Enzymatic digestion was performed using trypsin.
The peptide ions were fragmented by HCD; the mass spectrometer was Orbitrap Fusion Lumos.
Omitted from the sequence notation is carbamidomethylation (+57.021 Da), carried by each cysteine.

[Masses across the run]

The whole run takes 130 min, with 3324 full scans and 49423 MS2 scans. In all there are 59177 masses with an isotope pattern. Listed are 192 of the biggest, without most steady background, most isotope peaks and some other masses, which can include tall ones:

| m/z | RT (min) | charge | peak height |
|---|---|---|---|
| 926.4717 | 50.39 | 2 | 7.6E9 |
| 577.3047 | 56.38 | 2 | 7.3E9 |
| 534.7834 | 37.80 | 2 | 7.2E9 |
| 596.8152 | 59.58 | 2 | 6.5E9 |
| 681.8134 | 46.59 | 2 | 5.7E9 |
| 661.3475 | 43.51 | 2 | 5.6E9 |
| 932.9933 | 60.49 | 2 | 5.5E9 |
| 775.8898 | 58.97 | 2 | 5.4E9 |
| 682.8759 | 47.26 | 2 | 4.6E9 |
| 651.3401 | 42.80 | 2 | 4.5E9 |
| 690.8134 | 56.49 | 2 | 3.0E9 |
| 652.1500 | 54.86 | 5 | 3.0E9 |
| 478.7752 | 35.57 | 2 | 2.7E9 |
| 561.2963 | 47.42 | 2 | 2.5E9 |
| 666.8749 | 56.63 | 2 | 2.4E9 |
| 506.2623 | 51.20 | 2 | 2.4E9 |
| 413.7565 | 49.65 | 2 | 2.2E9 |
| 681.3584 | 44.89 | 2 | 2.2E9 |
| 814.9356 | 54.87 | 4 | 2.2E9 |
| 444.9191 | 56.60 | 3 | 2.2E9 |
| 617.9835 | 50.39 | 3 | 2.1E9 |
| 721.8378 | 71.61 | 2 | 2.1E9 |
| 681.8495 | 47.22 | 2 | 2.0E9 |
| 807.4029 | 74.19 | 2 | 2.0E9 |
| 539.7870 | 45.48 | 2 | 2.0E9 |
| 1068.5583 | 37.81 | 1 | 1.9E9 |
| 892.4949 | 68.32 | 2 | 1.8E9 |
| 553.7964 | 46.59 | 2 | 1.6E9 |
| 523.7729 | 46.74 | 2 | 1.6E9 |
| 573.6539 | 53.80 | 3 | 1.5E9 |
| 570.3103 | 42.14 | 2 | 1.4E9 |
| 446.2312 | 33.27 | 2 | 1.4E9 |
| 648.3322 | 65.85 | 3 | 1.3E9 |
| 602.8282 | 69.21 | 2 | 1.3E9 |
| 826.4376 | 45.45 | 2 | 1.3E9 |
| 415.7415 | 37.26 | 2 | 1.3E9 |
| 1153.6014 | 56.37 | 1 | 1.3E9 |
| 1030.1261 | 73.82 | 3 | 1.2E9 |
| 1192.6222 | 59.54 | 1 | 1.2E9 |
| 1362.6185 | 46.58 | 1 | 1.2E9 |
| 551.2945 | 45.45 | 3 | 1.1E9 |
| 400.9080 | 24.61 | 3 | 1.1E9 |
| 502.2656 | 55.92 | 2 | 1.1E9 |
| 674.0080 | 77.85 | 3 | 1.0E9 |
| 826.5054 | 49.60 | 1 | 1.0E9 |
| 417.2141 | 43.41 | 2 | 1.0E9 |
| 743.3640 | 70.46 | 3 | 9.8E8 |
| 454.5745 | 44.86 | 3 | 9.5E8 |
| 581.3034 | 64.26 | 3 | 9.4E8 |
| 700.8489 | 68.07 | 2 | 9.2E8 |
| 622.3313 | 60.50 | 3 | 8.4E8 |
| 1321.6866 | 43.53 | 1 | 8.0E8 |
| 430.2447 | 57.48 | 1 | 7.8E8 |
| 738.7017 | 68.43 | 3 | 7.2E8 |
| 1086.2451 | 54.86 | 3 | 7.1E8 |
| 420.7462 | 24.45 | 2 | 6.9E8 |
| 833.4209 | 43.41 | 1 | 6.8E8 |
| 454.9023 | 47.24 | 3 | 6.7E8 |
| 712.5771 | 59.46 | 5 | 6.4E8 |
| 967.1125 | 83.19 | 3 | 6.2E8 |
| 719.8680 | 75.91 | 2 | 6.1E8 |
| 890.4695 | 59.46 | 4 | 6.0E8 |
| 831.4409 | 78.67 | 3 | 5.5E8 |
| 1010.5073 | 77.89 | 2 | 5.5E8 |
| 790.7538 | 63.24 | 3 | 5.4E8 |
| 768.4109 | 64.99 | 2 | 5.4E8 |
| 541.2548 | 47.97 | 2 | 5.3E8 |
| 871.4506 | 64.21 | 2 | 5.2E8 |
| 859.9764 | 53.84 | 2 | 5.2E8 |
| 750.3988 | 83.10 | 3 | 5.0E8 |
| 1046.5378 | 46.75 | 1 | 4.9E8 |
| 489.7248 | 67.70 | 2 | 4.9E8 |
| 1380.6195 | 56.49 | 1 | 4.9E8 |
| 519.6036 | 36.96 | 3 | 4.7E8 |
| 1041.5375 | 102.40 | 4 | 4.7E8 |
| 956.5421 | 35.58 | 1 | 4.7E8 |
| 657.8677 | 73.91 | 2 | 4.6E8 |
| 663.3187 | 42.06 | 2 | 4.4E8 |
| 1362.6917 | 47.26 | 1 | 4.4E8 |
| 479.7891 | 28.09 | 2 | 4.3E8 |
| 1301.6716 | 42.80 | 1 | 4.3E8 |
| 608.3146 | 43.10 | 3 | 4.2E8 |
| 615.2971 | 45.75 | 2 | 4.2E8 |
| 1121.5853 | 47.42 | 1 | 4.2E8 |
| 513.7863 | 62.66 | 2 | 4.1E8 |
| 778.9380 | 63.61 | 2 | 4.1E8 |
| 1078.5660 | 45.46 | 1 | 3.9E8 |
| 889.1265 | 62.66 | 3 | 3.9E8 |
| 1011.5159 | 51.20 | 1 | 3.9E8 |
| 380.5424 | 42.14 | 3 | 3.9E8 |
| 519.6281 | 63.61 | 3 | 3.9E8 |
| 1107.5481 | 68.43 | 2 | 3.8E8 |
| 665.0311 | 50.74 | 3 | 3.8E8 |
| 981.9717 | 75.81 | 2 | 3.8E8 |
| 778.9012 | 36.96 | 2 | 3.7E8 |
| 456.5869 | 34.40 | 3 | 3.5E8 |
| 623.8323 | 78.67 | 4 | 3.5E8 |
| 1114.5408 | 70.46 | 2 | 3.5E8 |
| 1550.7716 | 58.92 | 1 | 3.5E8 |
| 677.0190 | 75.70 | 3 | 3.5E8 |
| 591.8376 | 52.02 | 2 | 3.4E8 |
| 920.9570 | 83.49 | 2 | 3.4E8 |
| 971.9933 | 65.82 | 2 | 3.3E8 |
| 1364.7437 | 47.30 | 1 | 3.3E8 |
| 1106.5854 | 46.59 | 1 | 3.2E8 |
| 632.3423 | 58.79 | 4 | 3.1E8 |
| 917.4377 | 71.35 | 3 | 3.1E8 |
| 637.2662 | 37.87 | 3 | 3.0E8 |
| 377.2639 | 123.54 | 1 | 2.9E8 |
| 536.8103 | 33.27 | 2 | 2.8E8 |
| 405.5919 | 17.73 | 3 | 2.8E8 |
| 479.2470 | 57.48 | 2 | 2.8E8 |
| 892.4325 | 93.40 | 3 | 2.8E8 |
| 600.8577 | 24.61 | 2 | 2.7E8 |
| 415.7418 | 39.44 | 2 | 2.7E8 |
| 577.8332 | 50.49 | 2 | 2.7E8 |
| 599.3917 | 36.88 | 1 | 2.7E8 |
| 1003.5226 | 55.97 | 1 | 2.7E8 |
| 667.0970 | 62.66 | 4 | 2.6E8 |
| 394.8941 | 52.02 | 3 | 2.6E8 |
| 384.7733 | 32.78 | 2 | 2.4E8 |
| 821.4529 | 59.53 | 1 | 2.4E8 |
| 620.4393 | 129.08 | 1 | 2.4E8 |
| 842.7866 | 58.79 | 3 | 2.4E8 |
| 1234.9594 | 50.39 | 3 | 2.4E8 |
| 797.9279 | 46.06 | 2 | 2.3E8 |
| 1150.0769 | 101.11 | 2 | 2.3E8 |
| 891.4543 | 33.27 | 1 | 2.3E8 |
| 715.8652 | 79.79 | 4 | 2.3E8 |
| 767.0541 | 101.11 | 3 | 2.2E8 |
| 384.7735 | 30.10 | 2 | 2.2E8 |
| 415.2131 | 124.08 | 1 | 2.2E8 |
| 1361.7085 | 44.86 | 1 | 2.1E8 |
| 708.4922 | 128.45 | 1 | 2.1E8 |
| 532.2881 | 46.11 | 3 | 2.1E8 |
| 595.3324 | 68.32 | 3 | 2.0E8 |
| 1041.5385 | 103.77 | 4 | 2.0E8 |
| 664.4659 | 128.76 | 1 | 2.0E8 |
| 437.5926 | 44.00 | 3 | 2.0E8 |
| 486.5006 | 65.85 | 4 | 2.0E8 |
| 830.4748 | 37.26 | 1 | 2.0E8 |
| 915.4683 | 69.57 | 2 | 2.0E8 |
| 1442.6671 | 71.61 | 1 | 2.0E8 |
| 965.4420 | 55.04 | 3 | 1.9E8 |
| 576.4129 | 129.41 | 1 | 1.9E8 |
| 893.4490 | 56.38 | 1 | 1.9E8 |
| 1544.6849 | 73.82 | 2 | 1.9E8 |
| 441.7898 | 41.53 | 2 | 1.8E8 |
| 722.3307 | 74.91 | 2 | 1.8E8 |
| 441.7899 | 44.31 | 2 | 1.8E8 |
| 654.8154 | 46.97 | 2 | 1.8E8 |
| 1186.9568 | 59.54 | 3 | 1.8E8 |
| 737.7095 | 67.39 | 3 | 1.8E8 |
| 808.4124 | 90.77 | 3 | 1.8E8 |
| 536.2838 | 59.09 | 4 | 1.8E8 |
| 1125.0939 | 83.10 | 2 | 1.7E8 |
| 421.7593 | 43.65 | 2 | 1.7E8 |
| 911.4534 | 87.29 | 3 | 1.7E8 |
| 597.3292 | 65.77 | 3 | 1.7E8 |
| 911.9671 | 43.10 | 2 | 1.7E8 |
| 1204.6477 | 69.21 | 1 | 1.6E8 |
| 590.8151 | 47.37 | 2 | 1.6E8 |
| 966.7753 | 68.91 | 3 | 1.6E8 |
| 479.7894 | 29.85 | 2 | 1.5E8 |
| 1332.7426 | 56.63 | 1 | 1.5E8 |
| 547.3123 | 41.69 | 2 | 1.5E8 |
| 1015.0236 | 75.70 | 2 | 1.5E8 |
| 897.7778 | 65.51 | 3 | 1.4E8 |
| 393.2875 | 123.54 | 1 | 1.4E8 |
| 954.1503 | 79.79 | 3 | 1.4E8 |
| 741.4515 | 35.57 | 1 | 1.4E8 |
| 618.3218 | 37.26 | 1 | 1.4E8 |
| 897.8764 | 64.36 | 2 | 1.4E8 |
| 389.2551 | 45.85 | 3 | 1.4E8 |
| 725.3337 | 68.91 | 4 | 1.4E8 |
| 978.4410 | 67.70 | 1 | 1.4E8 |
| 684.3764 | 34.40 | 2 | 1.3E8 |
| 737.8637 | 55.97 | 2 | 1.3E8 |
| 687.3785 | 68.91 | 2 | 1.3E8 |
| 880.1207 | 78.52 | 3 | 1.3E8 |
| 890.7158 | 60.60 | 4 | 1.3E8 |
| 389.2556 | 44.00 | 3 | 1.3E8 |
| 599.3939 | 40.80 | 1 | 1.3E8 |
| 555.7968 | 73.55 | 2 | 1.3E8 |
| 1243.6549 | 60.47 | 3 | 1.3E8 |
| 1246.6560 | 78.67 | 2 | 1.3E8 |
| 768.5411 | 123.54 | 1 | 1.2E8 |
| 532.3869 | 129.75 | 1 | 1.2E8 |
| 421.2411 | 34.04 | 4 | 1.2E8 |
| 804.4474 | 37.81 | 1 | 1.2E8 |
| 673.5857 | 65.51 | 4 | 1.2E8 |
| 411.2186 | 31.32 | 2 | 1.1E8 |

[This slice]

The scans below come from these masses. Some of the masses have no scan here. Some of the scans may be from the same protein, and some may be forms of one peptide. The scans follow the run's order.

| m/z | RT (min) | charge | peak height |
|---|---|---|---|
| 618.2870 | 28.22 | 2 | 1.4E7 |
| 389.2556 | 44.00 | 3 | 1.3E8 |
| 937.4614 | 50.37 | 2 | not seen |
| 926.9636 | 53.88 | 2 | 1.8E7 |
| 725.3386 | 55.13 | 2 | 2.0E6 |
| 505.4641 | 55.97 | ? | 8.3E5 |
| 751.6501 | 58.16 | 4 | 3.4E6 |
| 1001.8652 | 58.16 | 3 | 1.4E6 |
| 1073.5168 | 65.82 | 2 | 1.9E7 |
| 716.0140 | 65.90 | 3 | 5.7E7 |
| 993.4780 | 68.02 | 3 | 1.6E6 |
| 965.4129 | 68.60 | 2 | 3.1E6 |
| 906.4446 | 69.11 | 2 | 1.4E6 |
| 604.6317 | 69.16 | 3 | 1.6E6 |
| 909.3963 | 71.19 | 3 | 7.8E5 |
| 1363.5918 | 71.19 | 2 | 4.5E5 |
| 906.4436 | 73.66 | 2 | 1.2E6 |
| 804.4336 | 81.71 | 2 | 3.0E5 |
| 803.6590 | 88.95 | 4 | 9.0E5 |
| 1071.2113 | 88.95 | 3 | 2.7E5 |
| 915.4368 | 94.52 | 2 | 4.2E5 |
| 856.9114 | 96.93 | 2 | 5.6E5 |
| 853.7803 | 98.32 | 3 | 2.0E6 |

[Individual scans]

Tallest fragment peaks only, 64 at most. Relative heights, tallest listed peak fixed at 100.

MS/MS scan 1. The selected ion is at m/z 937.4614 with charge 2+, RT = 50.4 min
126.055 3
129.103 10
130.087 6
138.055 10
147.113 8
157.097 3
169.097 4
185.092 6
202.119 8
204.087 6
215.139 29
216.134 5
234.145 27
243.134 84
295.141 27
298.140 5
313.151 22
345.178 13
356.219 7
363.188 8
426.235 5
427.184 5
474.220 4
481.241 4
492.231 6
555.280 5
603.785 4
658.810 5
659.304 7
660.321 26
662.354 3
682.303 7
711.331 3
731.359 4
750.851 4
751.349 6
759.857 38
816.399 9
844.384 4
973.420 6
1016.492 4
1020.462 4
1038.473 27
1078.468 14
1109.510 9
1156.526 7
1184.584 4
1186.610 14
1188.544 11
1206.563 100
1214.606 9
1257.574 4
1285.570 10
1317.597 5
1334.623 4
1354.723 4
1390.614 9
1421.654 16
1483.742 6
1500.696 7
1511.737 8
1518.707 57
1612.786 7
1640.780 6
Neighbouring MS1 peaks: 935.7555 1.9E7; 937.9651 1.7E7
Fragment matches: no ion series assigned
Top candidate: unknown

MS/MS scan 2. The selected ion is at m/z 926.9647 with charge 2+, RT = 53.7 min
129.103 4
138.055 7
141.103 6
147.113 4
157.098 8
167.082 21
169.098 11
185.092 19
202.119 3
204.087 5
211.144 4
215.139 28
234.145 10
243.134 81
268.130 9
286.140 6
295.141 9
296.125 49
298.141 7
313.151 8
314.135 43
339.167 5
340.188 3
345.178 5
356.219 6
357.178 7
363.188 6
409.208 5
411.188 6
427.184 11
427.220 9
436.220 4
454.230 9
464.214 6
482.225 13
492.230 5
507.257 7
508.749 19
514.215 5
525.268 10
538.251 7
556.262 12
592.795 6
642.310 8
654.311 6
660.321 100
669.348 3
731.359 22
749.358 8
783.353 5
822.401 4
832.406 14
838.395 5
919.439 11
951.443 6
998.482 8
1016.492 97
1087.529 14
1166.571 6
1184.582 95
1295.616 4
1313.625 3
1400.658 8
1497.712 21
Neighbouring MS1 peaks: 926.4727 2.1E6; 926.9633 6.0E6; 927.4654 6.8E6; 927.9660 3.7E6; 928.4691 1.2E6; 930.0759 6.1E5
Fragment matches: {"y1": 147.11, "y2": 234.15, "y3": 363.19, "y4": 492.23, "y6": 660.32, "y7": 731.36, "y8": 832.41, "y9": 919.44, "y10": 1016.49, "y10(2+)": 508.75, "y11": 1087.53, "y12": 1184.58, "y12(2+)": 592.80, "y13": 1313.63, "y14": 1400.66, "y15": 1497.71, "y15(2+)": 749.36, "b2": 243.13, "b3": 356.22, "b6": 669.35, "y1-18": 129.10, "y3-18": 345.18, "y6-18": 642.31, "y10-18": 998.48, "y12-18": 1166.57, "y13-18": 1295.62, "a2": 215.14, "int PA-28": 141.10, "int PS-28": 157.10, "int PS-18": 167.08, "int PA": 169.10, "int PS": 185.09, "int IP": 211.14, "int PST-18": 268.13, "int PST": 286.14, "int PSQ[Deamidated]-18": 296.13, "int Q[Deamidated]PA": 298.14, "int PSQ[Deamidated]": 314.14, "int EIP": 340.19, "int APST": 357.18, "int PSQ[Deamidated]P": 411.19, "int PAEE": 427.18, "int EIPS": 427.22, "int PAPST": 454.23, "int PSQ[Deamidated]PA": 482.23, "int PAEES": 514.22, "int PAPSTA": 525.27}
Top candidate: LEIPSQ[Deamidated]PAPSTAPAEESK (very high, 99%)

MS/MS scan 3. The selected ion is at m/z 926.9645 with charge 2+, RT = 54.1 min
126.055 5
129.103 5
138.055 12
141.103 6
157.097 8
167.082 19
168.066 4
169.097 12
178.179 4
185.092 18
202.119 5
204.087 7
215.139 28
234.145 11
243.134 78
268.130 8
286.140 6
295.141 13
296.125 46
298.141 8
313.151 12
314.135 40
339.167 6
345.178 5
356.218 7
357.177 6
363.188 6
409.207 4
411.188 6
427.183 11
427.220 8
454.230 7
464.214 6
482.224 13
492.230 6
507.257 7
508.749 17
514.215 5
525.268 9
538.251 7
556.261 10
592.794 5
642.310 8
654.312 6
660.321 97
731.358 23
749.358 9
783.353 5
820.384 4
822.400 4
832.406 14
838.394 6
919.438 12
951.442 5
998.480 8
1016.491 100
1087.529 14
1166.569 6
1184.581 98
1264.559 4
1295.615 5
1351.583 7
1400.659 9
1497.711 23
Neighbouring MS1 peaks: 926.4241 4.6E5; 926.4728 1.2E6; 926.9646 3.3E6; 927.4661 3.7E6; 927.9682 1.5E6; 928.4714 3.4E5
Same precursor as scan 2 and at about the same time. Recurring here: scan 2's y10, y10(2+), y11, y12, y12(2+), y14, y15 and y15(2+).
Fragment matches: {"y2": 234.15, "y3": 363.19, "y4": 492.23, "y6": 660.32, "y7": 731.36, "y8": 832.41, "y9": 919.44, "y10": 1016.49, "y10(2+)": 508.75, "y11": 1087.53, "y12": 1184.58, "y12(2+)": 592.79, "y14": 1400.66, "y15": 1497.71, "y15(2+)": 749.36, "b2": 243.13, "b3": 356.22, "y1-18": 129.10, "y3-18": 345.18, "y6-18": 642.31, "y10-18": 998.48, "y12-18": 1166.57, "y13-18": 1295.62, "a2": 215.14, "int PA-28": 141.10, "int PS-28": 157.10, "int PS-18": 167.08, "int PA": 169.10, "int PS": 185.09, "int PST-18": 268.13, "int PST": 286.14, "int PSQ[Deamidated]-18": 296.13, "int Q[Deamidated]PA": 298.14, "int PSQ[Deamidated]": 314.14, "int APST": 357.18, "int PSQ[Deamidated]P": 411.19, "int PAEE": 427.18, "int EIPS": 427.22, "int PAPST": 454.23, "int PSQ[Deamidated]PA": 482.22, "int PAEES": 514.22, "int PAPSTA": 525.27}
Top candidate: LEIPSQ[Deamidated]PAPSTAPAEESK (high, 95%)

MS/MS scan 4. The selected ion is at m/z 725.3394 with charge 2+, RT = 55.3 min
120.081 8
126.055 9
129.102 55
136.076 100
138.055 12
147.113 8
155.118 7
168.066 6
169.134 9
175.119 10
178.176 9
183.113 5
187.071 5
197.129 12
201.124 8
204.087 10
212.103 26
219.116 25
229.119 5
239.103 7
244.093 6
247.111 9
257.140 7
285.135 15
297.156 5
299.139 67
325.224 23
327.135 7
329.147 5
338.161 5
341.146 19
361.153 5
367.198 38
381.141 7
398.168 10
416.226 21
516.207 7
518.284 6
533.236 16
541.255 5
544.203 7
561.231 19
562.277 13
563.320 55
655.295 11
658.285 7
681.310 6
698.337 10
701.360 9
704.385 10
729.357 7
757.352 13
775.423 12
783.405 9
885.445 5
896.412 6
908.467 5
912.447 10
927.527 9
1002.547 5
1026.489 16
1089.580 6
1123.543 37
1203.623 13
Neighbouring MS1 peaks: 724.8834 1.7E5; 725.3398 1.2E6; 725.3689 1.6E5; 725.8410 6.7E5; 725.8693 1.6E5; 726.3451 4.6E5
Fragment matches: {"y2": 239.10, "y3": 367.20, "y5": 563.32, "y7": 783.41, "y8": 912.45, "y9": 1026.49, "y10": 1123.54, "y10(2+)": 562.28, "b2": 327.14, "a2": 299.14, "int PVK": 325.22, "int PNE": 341.15, "int PNEG": 398.17, "int PNEGY": 561.23, "int PNEGYP": 658.29, "immonium Y": 136.08}
Top candidate: YYPNEGYPVKGY (very high, 99%)

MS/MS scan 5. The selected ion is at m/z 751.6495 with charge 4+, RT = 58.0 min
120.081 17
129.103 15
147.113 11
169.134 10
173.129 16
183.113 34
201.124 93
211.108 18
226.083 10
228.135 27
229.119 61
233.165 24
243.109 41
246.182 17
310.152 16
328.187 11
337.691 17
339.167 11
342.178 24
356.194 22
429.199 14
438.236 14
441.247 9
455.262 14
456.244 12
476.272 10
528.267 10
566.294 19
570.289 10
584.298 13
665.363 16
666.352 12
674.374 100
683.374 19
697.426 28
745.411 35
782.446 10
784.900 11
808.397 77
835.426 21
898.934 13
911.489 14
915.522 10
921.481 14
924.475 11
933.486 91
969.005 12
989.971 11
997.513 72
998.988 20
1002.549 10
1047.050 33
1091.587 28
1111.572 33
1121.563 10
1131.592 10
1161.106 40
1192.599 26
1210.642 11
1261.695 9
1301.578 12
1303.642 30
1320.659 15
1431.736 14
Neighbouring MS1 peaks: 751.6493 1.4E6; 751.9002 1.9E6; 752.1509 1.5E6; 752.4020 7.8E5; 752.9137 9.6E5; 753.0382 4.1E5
Fragment matches: {"y1": 147.11, "y2": 246.18, "y4": 476.27, "y6": 674.37, "y6(2+)": 337.69, "y7": 745.41, "y9": 915.52, "y10": 1002.55, "y11": 1131.59, "y13": 1303.64, "y14": 1431.74, "y15(2+)": 784.90, "y16(2+)": 835.43, "y18(2+)": 933.49, "y19(2+)": 969.01, "y20(2+)": 997.51, "y21(2+)": 1047.05, "y22(2+)": 1111.57, "y23(2+)": 1161.11, "y24(2+)": 1210.64, "b2": 229.12, "b4": 456.24, "b6": 683.37, "b7": 782.45, "b8": 911.49, "y1-18": 129.10, "y18-18(2+)": 924.48, "b2-18": 211.11, "b4-18": 438.24, "b6-18": 665.36, "b6-17": 666.35, "a2": 201.12, "int IN": 228.14, "int NQ": 243.11, "int VVE": 328.19, "int NQV": 342.18, "int INQ": 356.19, "int PTTE": 429.20, "int NQVV": 441.25, "int VINQ": 455.26, "int PTTEV": 528.27}
Top candidate: EVINQVVEVGAPVTHKGDESGLAPTTEVK (very high, 99%)

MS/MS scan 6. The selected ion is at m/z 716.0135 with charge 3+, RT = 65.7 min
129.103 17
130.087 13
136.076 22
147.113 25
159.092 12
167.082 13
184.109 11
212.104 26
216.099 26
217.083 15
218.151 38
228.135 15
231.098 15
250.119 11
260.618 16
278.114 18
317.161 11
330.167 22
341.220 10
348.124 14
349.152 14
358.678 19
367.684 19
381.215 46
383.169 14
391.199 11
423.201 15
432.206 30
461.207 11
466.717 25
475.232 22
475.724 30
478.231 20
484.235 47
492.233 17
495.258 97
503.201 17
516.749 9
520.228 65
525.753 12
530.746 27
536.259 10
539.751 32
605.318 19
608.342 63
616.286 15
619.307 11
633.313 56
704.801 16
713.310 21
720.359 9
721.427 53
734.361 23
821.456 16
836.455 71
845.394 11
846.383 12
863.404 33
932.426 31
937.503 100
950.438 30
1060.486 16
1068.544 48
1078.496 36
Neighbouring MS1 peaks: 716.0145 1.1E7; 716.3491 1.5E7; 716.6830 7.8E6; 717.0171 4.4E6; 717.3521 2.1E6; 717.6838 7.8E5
Fragment matches: {"y1": 147.11, "y2": 218.15, "y3": 381.22, "y4": 495.26, "y5": 608.34, "y6": 721.43, "y7": 836.46, "y8": 937.50, "y9": 1068.54, "b2": 212.10, "b4": 383.17, "b5": 520.23, "b5(2+)": 260.62, "b6": 633.31, "b6(2+)": 317.16, "b7": 734.36, "b7(2+)": 367.68, "b8": 863.40, "b8(2+)": 432.21, "b9": 950.44, "b9(2+)": 475.72, "b10": 1078.50, "b10(2+)": 539.75, "b13(2+)": 713.31, "y1-18": 129.10, "y1-17": 130.09, "y4-17": 478.23, "b5-17": 503.20, "b6-17": 616.29, "b7-18(2+)": 358.68, "b8-18": 845.39, "b8-17": 846.38, "b8-18(2+)": 423.20, "b9-18": 932.43, "b9-18(2+)": 466.72, "b10-18": 1060.49, "b10-18(2+)": 530.75, "b13-17(2+)": 704.80, "a2": 184.11, "a5": 492.23, "a6": 605.32, "int SQ": 216.10, "int ES": 217.08, "int IN": 228.14, "int TE": 231.10, "int NY-28": 250.12, "int NY": 278.11, "int TDL": 330.17, "int LIN": 341.22, "int MTD": 348.12, "int NYA": 349.15, "int INY": 391.20, "int MTDL": 461.21, "immonium Y": 136.08}
Top candidate: PNGNHLTESQMTDLINYAK (very high, 99%)

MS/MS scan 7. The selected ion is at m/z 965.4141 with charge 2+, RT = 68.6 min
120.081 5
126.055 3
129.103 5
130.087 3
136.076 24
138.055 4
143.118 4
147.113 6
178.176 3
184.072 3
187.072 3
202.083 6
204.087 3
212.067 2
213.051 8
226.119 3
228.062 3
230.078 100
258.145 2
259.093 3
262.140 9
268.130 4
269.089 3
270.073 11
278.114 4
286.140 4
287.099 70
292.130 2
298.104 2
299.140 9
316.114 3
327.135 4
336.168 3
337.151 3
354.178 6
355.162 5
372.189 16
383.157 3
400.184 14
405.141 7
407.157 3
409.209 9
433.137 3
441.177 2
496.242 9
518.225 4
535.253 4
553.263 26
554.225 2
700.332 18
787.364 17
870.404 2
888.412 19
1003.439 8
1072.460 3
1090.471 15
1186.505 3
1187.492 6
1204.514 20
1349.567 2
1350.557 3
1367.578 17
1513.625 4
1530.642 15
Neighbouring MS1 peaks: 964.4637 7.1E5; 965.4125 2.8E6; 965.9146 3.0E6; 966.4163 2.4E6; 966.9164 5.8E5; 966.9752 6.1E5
Fragment matches: {"y1": 147.11, "y2": 262.14, "y3": 409.21, "y4": 496.24, "y5": 553.26, "y6": 700.33, "y7": 787.36, "y8": 888.41, "y9": 1003.44, "y10": 1090.47, "y11": 1204.51, "y12": 1367.58, "y13": 1530.64, "b2": 230.08, "b3": 287.10, "b4": 400.18, "y1-18": 129.10, "y1-17": 130.09, "y5-18": 535.25, "y8-18": 870.40, "y10-18": 1072.46, "y11-18": 1186.51, "y11-17": 1187.49, "y12-18": 1349.57, "y12-17": 1350.56, "y13-17": 1513.63, "b2-18": 212.07, "b2-17": 213.05, "b3-18": 269.09, "b3-17": 270.07, "b4-17": 383.16, "a2": 202.08, "a4": 372.19, "int YN": 278.11, "int DGI": 286.14, "int SFG": 292.13, "int YY-28": 299.14, "int YY": 327.14, "int GSFD": 407.16, "int YYN": 441.18, "immonium F": 120.08, "immonium Y": 136.08}
Top candidate: NDGIYYNSDTSFGSFDK (very high, 99%)

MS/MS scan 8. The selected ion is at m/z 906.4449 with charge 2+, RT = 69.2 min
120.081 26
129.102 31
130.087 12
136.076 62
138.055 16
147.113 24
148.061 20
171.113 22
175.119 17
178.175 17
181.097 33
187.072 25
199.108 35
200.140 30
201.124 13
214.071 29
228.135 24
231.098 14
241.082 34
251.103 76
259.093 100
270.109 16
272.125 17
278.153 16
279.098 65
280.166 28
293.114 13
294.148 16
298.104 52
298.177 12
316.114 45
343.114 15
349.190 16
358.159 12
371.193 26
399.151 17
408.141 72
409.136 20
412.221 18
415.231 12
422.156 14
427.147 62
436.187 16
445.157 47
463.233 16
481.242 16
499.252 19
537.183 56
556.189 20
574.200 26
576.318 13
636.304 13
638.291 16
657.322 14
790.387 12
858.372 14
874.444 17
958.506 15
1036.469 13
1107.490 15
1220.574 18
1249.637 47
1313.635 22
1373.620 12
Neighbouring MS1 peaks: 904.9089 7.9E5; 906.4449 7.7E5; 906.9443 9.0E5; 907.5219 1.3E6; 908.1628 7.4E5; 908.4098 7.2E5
Fragment matches: {"y1": 147.11, "y2": 278.15, "y3": 349.19, "y4": 463.23, "y5": 576.32, "y12": 1313.64, "y12(2+)": 657.32, "b2": 199.11, "b3": 298.18, "b4": 412.22, "b5": 499.25, "b8": 790.39, "y1-18": 129.10, "y1-17": 130.09, "y9-64": 958.51, "y12-64": 1249.64, "b2-18": 181.10, "b3-18": 280.17, "b5-18": 481.24, "b7-17": 636.30, "a2": 171.11, "prec-64(2+)": 874.44}
Top candidate: PTVNSPGHM[Oxidation]DAILNAMK (very high, 98%)

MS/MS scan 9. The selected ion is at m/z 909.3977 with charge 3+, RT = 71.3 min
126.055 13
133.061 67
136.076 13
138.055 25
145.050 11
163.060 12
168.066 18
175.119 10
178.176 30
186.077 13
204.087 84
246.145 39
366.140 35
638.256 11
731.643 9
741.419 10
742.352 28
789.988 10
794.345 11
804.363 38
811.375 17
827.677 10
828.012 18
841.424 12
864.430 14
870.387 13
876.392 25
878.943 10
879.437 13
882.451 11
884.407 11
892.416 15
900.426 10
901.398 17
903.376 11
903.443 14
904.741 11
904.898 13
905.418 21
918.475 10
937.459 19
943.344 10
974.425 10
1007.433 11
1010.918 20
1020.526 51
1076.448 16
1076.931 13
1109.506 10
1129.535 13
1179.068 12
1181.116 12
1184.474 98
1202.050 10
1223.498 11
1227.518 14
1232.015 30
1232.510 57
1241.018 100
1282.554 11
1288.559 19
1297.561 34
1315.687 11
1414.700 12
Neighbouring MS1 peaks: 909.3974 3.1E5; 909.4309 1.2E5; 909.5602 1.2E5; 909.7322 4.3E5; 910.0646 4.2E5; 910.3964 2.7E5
Fragment matches: {"y1": 133.06, "y2": 246.15, "y16(2+)": 892.42, "b8": 943.34, "b16(2+)": 903.38, "b18(2+)": 1010.92, "b19(2+)": 1076.45, "b21(2+)": 1184.47, "b22(2+)": 1241.02, "b23(2+)": 1297.56, "b22-18(2+)": 1232.02, "b22-17(2+)": 1232.51, "b23-18(2+)": 1288.56, "immonium Y": 136.08}
Top candidate: GTNDYYNDPNGNHLTESQMTDLIN (high, 90%)

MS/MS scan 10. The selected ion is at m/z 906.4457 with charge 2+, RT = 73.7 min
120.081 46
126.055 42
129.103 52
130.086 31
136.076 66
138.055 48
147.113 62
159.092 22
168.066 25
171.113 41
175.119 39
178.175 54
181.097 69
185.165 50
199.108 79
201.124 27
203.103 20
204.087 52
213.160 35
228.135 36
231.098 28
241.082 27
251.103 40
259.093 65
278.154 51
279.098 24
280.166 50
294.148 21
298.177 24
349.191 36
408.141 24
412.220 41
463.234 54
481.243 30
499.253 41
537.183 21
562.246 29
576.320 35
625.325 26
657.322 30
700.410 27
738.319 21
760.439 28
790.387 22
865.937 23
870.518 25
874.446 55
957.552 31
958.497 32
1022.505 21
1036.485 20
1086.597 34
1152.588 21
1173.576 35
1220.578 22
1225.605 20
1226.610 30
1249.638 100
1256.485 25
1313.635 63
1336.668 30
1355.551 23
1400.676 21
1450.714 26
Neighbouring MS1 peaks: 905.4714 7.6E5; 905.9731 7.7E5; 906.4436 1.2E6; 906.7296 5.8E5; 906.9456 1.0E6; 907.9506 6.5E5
The same precursor as scan 8, but 5 min later. The peaks in common include scan 8's b8, y1, y2, y3, y4, y5, y12 and y12(2+).
Fragment matches: {"y1": 147.11, "y2": 278.15, "y3": 349.19, "y4": 463.23, "y5": 576.32, "y7": 760.44, "y9": 1022.51, "y12": 1313.64, "y12(2+)": 657.32, "y13": 1400.68, "b2": 199.11, "b3": 298.18, "b4": 412.22, "b5": 499.25, "b8": 790.39, "b11(2+)": 562.25, "y1-18": 129.10, "y1-17": 130.09, "y11-64": 1152.59, "y12-64": 1249.64, "y12-64(2+)": 625.33, "y13-64": 1336.67, "y14-64": 1450.71, "b2-18": 181.10, "b3-18": 280.17, "b5-18": 481.24, "a2": 171.11, "prec-64(2+)": 874.45}
Top candidate: PTVNSPGHM[Oxidation]DAILNAMK (very high, 99%)

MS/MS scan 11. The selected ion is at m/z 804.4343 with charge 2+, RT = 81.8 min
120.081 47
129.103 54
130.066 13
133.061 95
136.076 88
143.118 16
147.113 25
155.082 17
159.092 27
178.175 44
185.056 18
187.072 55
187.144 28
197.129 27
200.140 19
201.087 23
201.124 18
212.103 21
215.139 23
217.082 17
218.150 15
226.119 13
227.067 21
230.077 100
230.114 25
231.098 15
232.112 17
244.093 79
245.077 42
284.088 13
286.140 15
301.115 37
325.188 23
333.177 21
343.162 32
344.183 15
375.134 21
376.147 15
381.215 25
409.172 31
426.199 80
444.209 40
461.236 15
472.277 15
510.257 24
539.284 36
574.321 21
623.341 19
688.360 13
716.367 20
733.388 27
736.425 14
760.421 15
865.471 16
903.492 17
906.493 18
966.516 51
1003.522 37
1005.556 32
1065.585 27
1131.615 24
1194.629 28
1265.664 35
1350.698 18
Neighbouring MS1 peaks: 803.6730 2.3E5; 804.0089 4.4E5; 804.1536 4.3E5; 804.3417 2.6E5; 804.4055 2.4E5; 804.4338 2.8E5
Fragment matches: {"y1": 147.11, "y2": 218.15, "y3": 381.22, "y4": 510.26, "y5": 623.34, "y6": 736.43, "y7": 865.47, "y8": 966.52, "y9": 1065.59, "y10": 1194.63, "y11": 1265.66, "b2": 215.14, "y1-18": 129.10, "y2-18": 200.14, "y2-17": 201.12, "y12-18(2+)": 688.36, "b2-18": 197.13, "b3-18": 325.19, "a2": 187.14, "int TEL": 344.18, "immonium Y": 136.08}
Top candidate: LTQAEVTELIEYAK (very high, 99%)

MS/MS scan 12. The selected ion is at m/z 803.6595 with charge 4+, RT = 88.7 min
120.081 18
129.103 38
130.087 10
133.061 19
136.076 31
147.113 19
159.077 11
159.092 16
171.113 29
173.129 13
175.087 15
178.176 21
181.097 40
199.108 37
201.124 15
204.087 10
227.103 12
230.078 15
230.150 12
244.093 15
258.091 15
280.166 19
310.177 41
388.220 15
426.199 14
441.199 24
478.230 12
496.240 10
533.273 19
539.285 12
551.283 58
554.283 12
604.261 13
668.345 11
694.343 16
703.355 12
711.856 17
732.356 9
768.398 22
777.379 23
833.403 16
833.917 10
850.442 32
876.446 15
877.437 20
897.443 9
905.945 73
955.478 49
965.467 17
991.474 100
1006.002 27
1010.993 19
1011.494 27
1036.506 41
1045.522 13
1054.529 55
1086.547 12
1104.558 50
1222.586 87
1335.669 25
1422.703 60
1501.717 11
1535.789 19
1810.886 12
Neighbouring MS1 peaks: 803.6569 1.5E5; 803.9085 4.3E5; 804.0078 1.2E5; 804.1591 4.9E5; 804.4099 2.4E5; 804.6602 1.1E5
Fragment matches: {"y1": 147.11, "y2": 310.18, "y6": 694.34, "y7": 850.44, "y8": 965.47, "y9": 1036.51, "y10": 1222.59, "y11": 1335.67, "y11(2+)": 668.35, "y12": 1422.70, "y12(2+)": 711.86, "y13": 1535.79, "y13(2+)": 768.40, "y14(2+)": 833.92, "y15(2+)": 877.44, "y16": 1810.89, "y16(2+)": 905.95, "y17(2+)": 955.48, "y18(2+)": 1006.00, "y19(2+)": 1054.53, "y19(3+)": 703.36, "b2": 159.08, "b4": 388.22, "b5": 551.28, "b7": 777.38, "b8": 876.45, "b9": 991.47, "b9(2+)": 496.24, "b10": 1104.56, "y1-18": 129.10, "y1-17": 130.09, "y19-18(2+)": 1045.52, "b5-18": 533.27, "b10-18": 1086.55, "int PT-28": 171.11, "int TV-28": 173.13, "int PT-18": 181.10, "int PT": 199.11, "int TV": 201.12, "int PE": 227.10, "int TK": 230.15, "int PEVD": 441.20, "int PEVDL": 554.28, "immonium Y": 136.08, "immonium W": 159.09}
Top candidate: ASTKYPEVDLPTVGSMLSIWADRPSAEYK (very high, 99%)

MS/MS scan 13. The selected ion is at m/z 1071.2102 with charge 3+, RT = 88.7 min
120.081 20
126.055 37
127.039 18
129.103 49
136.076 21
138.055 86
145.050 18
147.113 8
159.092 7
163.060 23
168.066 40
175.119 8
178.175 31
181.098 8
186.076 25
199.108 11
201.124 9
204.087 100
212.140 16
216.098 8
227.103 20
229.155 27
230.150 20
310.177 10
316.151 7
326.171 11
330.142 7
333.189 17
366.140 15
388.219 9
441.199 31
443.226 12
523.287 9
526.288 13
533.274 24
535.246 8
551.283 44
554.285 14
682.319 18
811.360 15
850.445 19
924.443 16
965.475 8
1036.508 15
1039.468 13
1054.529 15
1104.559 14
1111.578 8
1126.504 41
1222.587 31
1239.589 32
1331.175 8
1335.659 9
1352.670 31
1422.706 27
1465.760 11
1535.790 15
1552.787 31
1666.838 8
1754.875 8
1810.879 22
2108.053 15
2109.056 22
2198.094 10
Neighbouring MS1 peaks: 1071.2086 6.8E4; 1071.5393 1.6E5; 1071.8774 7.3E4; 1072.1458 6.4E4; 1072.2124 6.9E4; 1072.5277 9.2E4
Same neutral mass as scan 12, in a different charge state and at about the same time. Recurring here: scan 12's y7, y8, y9, y10, y12, y13, y16 and y19(2+).
Fragment matches: {"y1": 147.11, "y2": 310.18, "y7": 850.45, "y8": 965.48, "y9": 1036.51, "y10": 1222.59, "y12": 1422.71, "y13": 1535.79, "y14": 1666.84, "y16": 1810.88, "y19": 2108.05, "y19(2+)": 1054.53, "y24(2+)": 1331.18, "b4": 388.22, "b5": 551.28, "b10": 1104.56, "y1-18": 129.10, "b5-18": 533.27, "a5": 523.29, "int PEV": 326.17, "int PEVD": 441.20, "int PEVDL": 554.29, "immonium Y": 136.08, "immonium W": 159.09, "y19 iso1": 2109.06}
Top candidate: ASTKYPEVDLPTVGSMLSIWADRPSAEYK (very high, 99%)

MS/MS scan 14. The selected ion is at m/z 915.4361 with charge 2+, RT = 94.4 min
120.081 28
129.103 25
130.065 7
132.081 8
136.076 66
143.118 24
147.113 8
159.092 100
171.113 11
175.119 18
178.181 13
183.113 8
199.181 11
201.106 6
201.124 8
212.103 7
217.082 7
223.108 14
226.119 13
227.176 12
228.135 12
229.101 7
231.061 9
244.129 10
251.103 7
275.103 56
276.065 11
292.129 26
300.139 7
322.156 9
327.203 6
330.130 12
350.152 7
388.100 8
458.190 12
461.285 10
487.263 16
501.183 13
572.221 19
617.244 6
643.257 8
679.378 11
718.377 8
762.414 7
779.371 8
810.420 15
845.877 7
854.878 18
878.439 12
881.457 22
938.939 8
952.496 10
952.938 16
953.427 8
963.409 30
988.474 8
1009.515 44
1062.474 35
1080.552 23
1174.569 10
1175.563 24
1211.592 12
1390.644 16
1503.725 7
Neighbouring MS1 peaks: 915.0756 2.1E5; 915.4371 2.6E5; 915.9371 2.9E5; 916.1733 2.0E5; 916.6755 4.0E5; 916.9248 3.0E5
Fragment matches: {"y2": 292.13, "b2": 231.06, "b3": 330.13, "b4": 458.19, "b8": 963.41, "b9": 1062.47, "b10": 1175.56, "immonium F": 120.08, "immonium Y": 136.08, "immonium W": 159.09}
Top candidate: DDVQFDKDVLISYWS (very high, 99%)

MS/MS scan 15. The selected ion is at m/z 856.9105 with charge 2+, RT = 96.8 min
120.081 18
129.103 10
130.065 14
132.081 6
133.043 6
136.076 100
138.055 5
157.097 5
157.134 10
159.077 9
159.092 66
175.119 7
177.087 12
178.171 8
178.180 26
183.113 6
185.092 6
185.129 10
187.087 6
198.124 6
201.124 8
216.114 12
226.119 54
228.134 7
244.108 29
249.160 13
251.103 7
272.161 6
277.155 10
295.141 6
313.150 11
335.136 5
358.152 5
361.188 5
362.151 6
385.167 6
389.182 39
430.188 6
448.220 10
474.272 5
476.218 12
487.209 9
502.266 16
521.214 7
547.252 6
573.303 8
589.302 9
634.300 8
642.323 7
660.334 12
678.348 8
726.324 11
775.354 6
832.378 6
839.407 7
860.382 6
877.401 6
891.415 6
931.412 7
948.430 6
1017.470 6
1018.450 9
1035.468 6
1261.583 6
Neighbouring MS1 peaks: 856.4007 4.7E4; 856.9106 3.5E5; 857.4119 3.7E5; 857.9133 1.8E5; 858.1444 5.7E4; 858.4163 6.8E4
Fragment matches: {"y2": 177.09, "y6": 678.35, "b2": 244.11, "b3": 430.19, "b4": 487.21, "b7": 877.40, "b8": 948.43, "b9": 1035.47, "y2-18": 159.08, "y3-18": 272.16, "y6-18": 660.33, "b7-17": 860.38, "b8-17": 931.41, "b9-17": 1018.45, "a2": 216.11, "int SP-28": 157.10, "int LA-28": 157.13, "int SP": 185.09, "int LA": 185.13, "int PQ-28": 198.12, "int PQ": 226.12, "int NL": 228.13, "int YL-28": 249.16, "int YL": 277.16, "int SPQ-18": 295.14, "int SPQ": 313.15, "int GYN": 335.14, "int PQY": 389.18, "int GYNL": 448.22, "int PQYL": 502.27, "int WGYN": 521.21, "int PQYLA": 573.30, "immonium Y": 136.08, "immonium W": 159.09}
Top candidate: GWWGYNLASPQYLAS (very high, 99%)

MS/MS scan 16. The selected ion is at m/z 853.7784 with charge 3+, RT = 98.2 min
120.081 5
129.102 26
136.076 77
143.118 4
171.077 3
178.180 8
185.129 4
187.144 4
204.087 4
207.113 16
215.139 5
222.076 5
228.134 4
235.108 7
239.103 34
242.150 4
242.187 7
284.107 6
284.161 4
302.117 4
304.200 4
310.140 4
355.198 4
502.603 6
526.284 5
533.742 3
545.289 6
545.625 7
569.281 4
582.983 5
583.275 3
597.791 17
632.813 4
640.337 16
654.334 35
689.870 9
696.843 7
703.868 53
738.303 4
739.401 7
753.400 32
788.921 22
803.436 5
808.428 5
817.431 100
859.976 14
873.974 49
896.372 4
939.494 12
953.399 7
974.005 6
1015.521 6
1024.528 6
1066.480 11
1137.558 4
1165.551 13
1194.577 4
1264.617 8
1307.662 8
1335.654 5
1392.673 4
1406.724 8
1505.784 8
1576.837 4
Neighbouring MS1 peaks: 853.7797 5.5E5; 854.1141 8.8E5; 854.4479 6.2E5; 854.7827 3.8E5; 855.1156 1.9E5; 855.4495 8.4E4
Fragment matches: {"y2": 239.10, "y3": 310.14, "b2": 242.19, "b11": 1137.56, "b11(2+)": 569.28, "b12": 1194.58, "b12(2+)": 597.79, "b13": 1307.66, "b13(2+)": 654.33, "b14": 1406.72, "b14(2+)": 703.87, "b15": 1505.78, "b15(2+)": 753.40, "b16": 1576.84, "b16(2+)": 788.92, "b17(2+)": 817.43, "b18(2+)": 873.97, "b19(2+)": 939.49, "b7-18(2+)": 355.20, "b17-18(2+)": 808.43, "b20-18(2+)": 974.01, "b21-18(2+)": 1024.53, "int LA": 185.13, "int TL-28": 187.14, "int AY-28": 207.11, "int TL": 215.14, "int VAG": 228.13, "int AY": 235.11, "int AGL": 242.15, "immonium Y": 136.08}
Top candidate: KLPETGTHDSAGLVVAGLMSTLAAYG (high, 90%)

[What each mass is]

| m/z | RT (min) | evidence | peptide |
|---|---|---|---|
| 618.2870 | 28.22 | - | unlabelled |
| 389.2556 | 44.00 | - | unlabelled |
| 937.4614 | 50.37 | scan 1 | unlabelled |
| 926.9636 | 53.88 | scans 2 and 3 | LEIPSQ[Deamidated]PAPSTAPAEESK |
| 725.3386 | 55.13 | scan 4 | YYPNEGYPVKGY |
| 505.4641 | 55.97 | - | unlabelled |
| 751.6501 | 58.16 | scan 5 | EVINQVVEVGAPVTHKGDESGLAPTTEVK |
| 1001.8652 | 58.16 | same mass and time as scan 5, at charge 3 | EVINQVVEVGAPVTHKGDESGLAPTTEVK |
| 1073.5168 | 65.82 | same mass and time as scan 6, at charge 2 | PNGNHLTESQMTDLINYAK |
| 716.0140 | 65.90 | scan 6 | PNGNHLTESQMTDLINYAK |
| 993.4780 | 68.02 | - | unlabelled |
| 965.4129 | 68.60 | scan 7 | NDGIYYNSDTSFGSFDK |
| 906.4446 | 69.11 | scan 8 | PTVNSPGHM[Oxidation]DAILNAMK |
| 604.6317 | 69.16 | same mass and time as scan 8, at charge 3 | PTVNSPGHM[Oxidation]DAILNAMK |
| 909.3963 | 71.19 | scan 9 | GTNDYYNDPNGNHLTESQMTDLIN |
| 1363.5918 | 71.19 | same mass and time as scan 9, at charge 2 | GTNDYYNDPNGNHLTESQMTDLIN |
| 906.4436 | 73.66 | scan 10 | PTVNSPGHM[Oxidation]DAILNAMK |
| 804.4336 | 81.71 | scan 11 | LTQAEVTELIEYAK |
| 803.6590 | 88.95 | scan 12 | ASTKYPEVDLPTVGSMLSIWADRPSAEYK |
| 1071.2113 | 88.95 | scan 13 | ASTKYPEVDLPTVGSMLSIWADRPSAEYK |
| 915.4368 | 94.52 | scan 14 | DDVQFDKDVLISYWS |
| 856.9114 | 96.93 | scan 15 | GWWGYNLASPQYLAS |
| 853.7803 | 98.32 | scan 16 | KLPETGTHDSAGLVVAGLMSTLAAYG |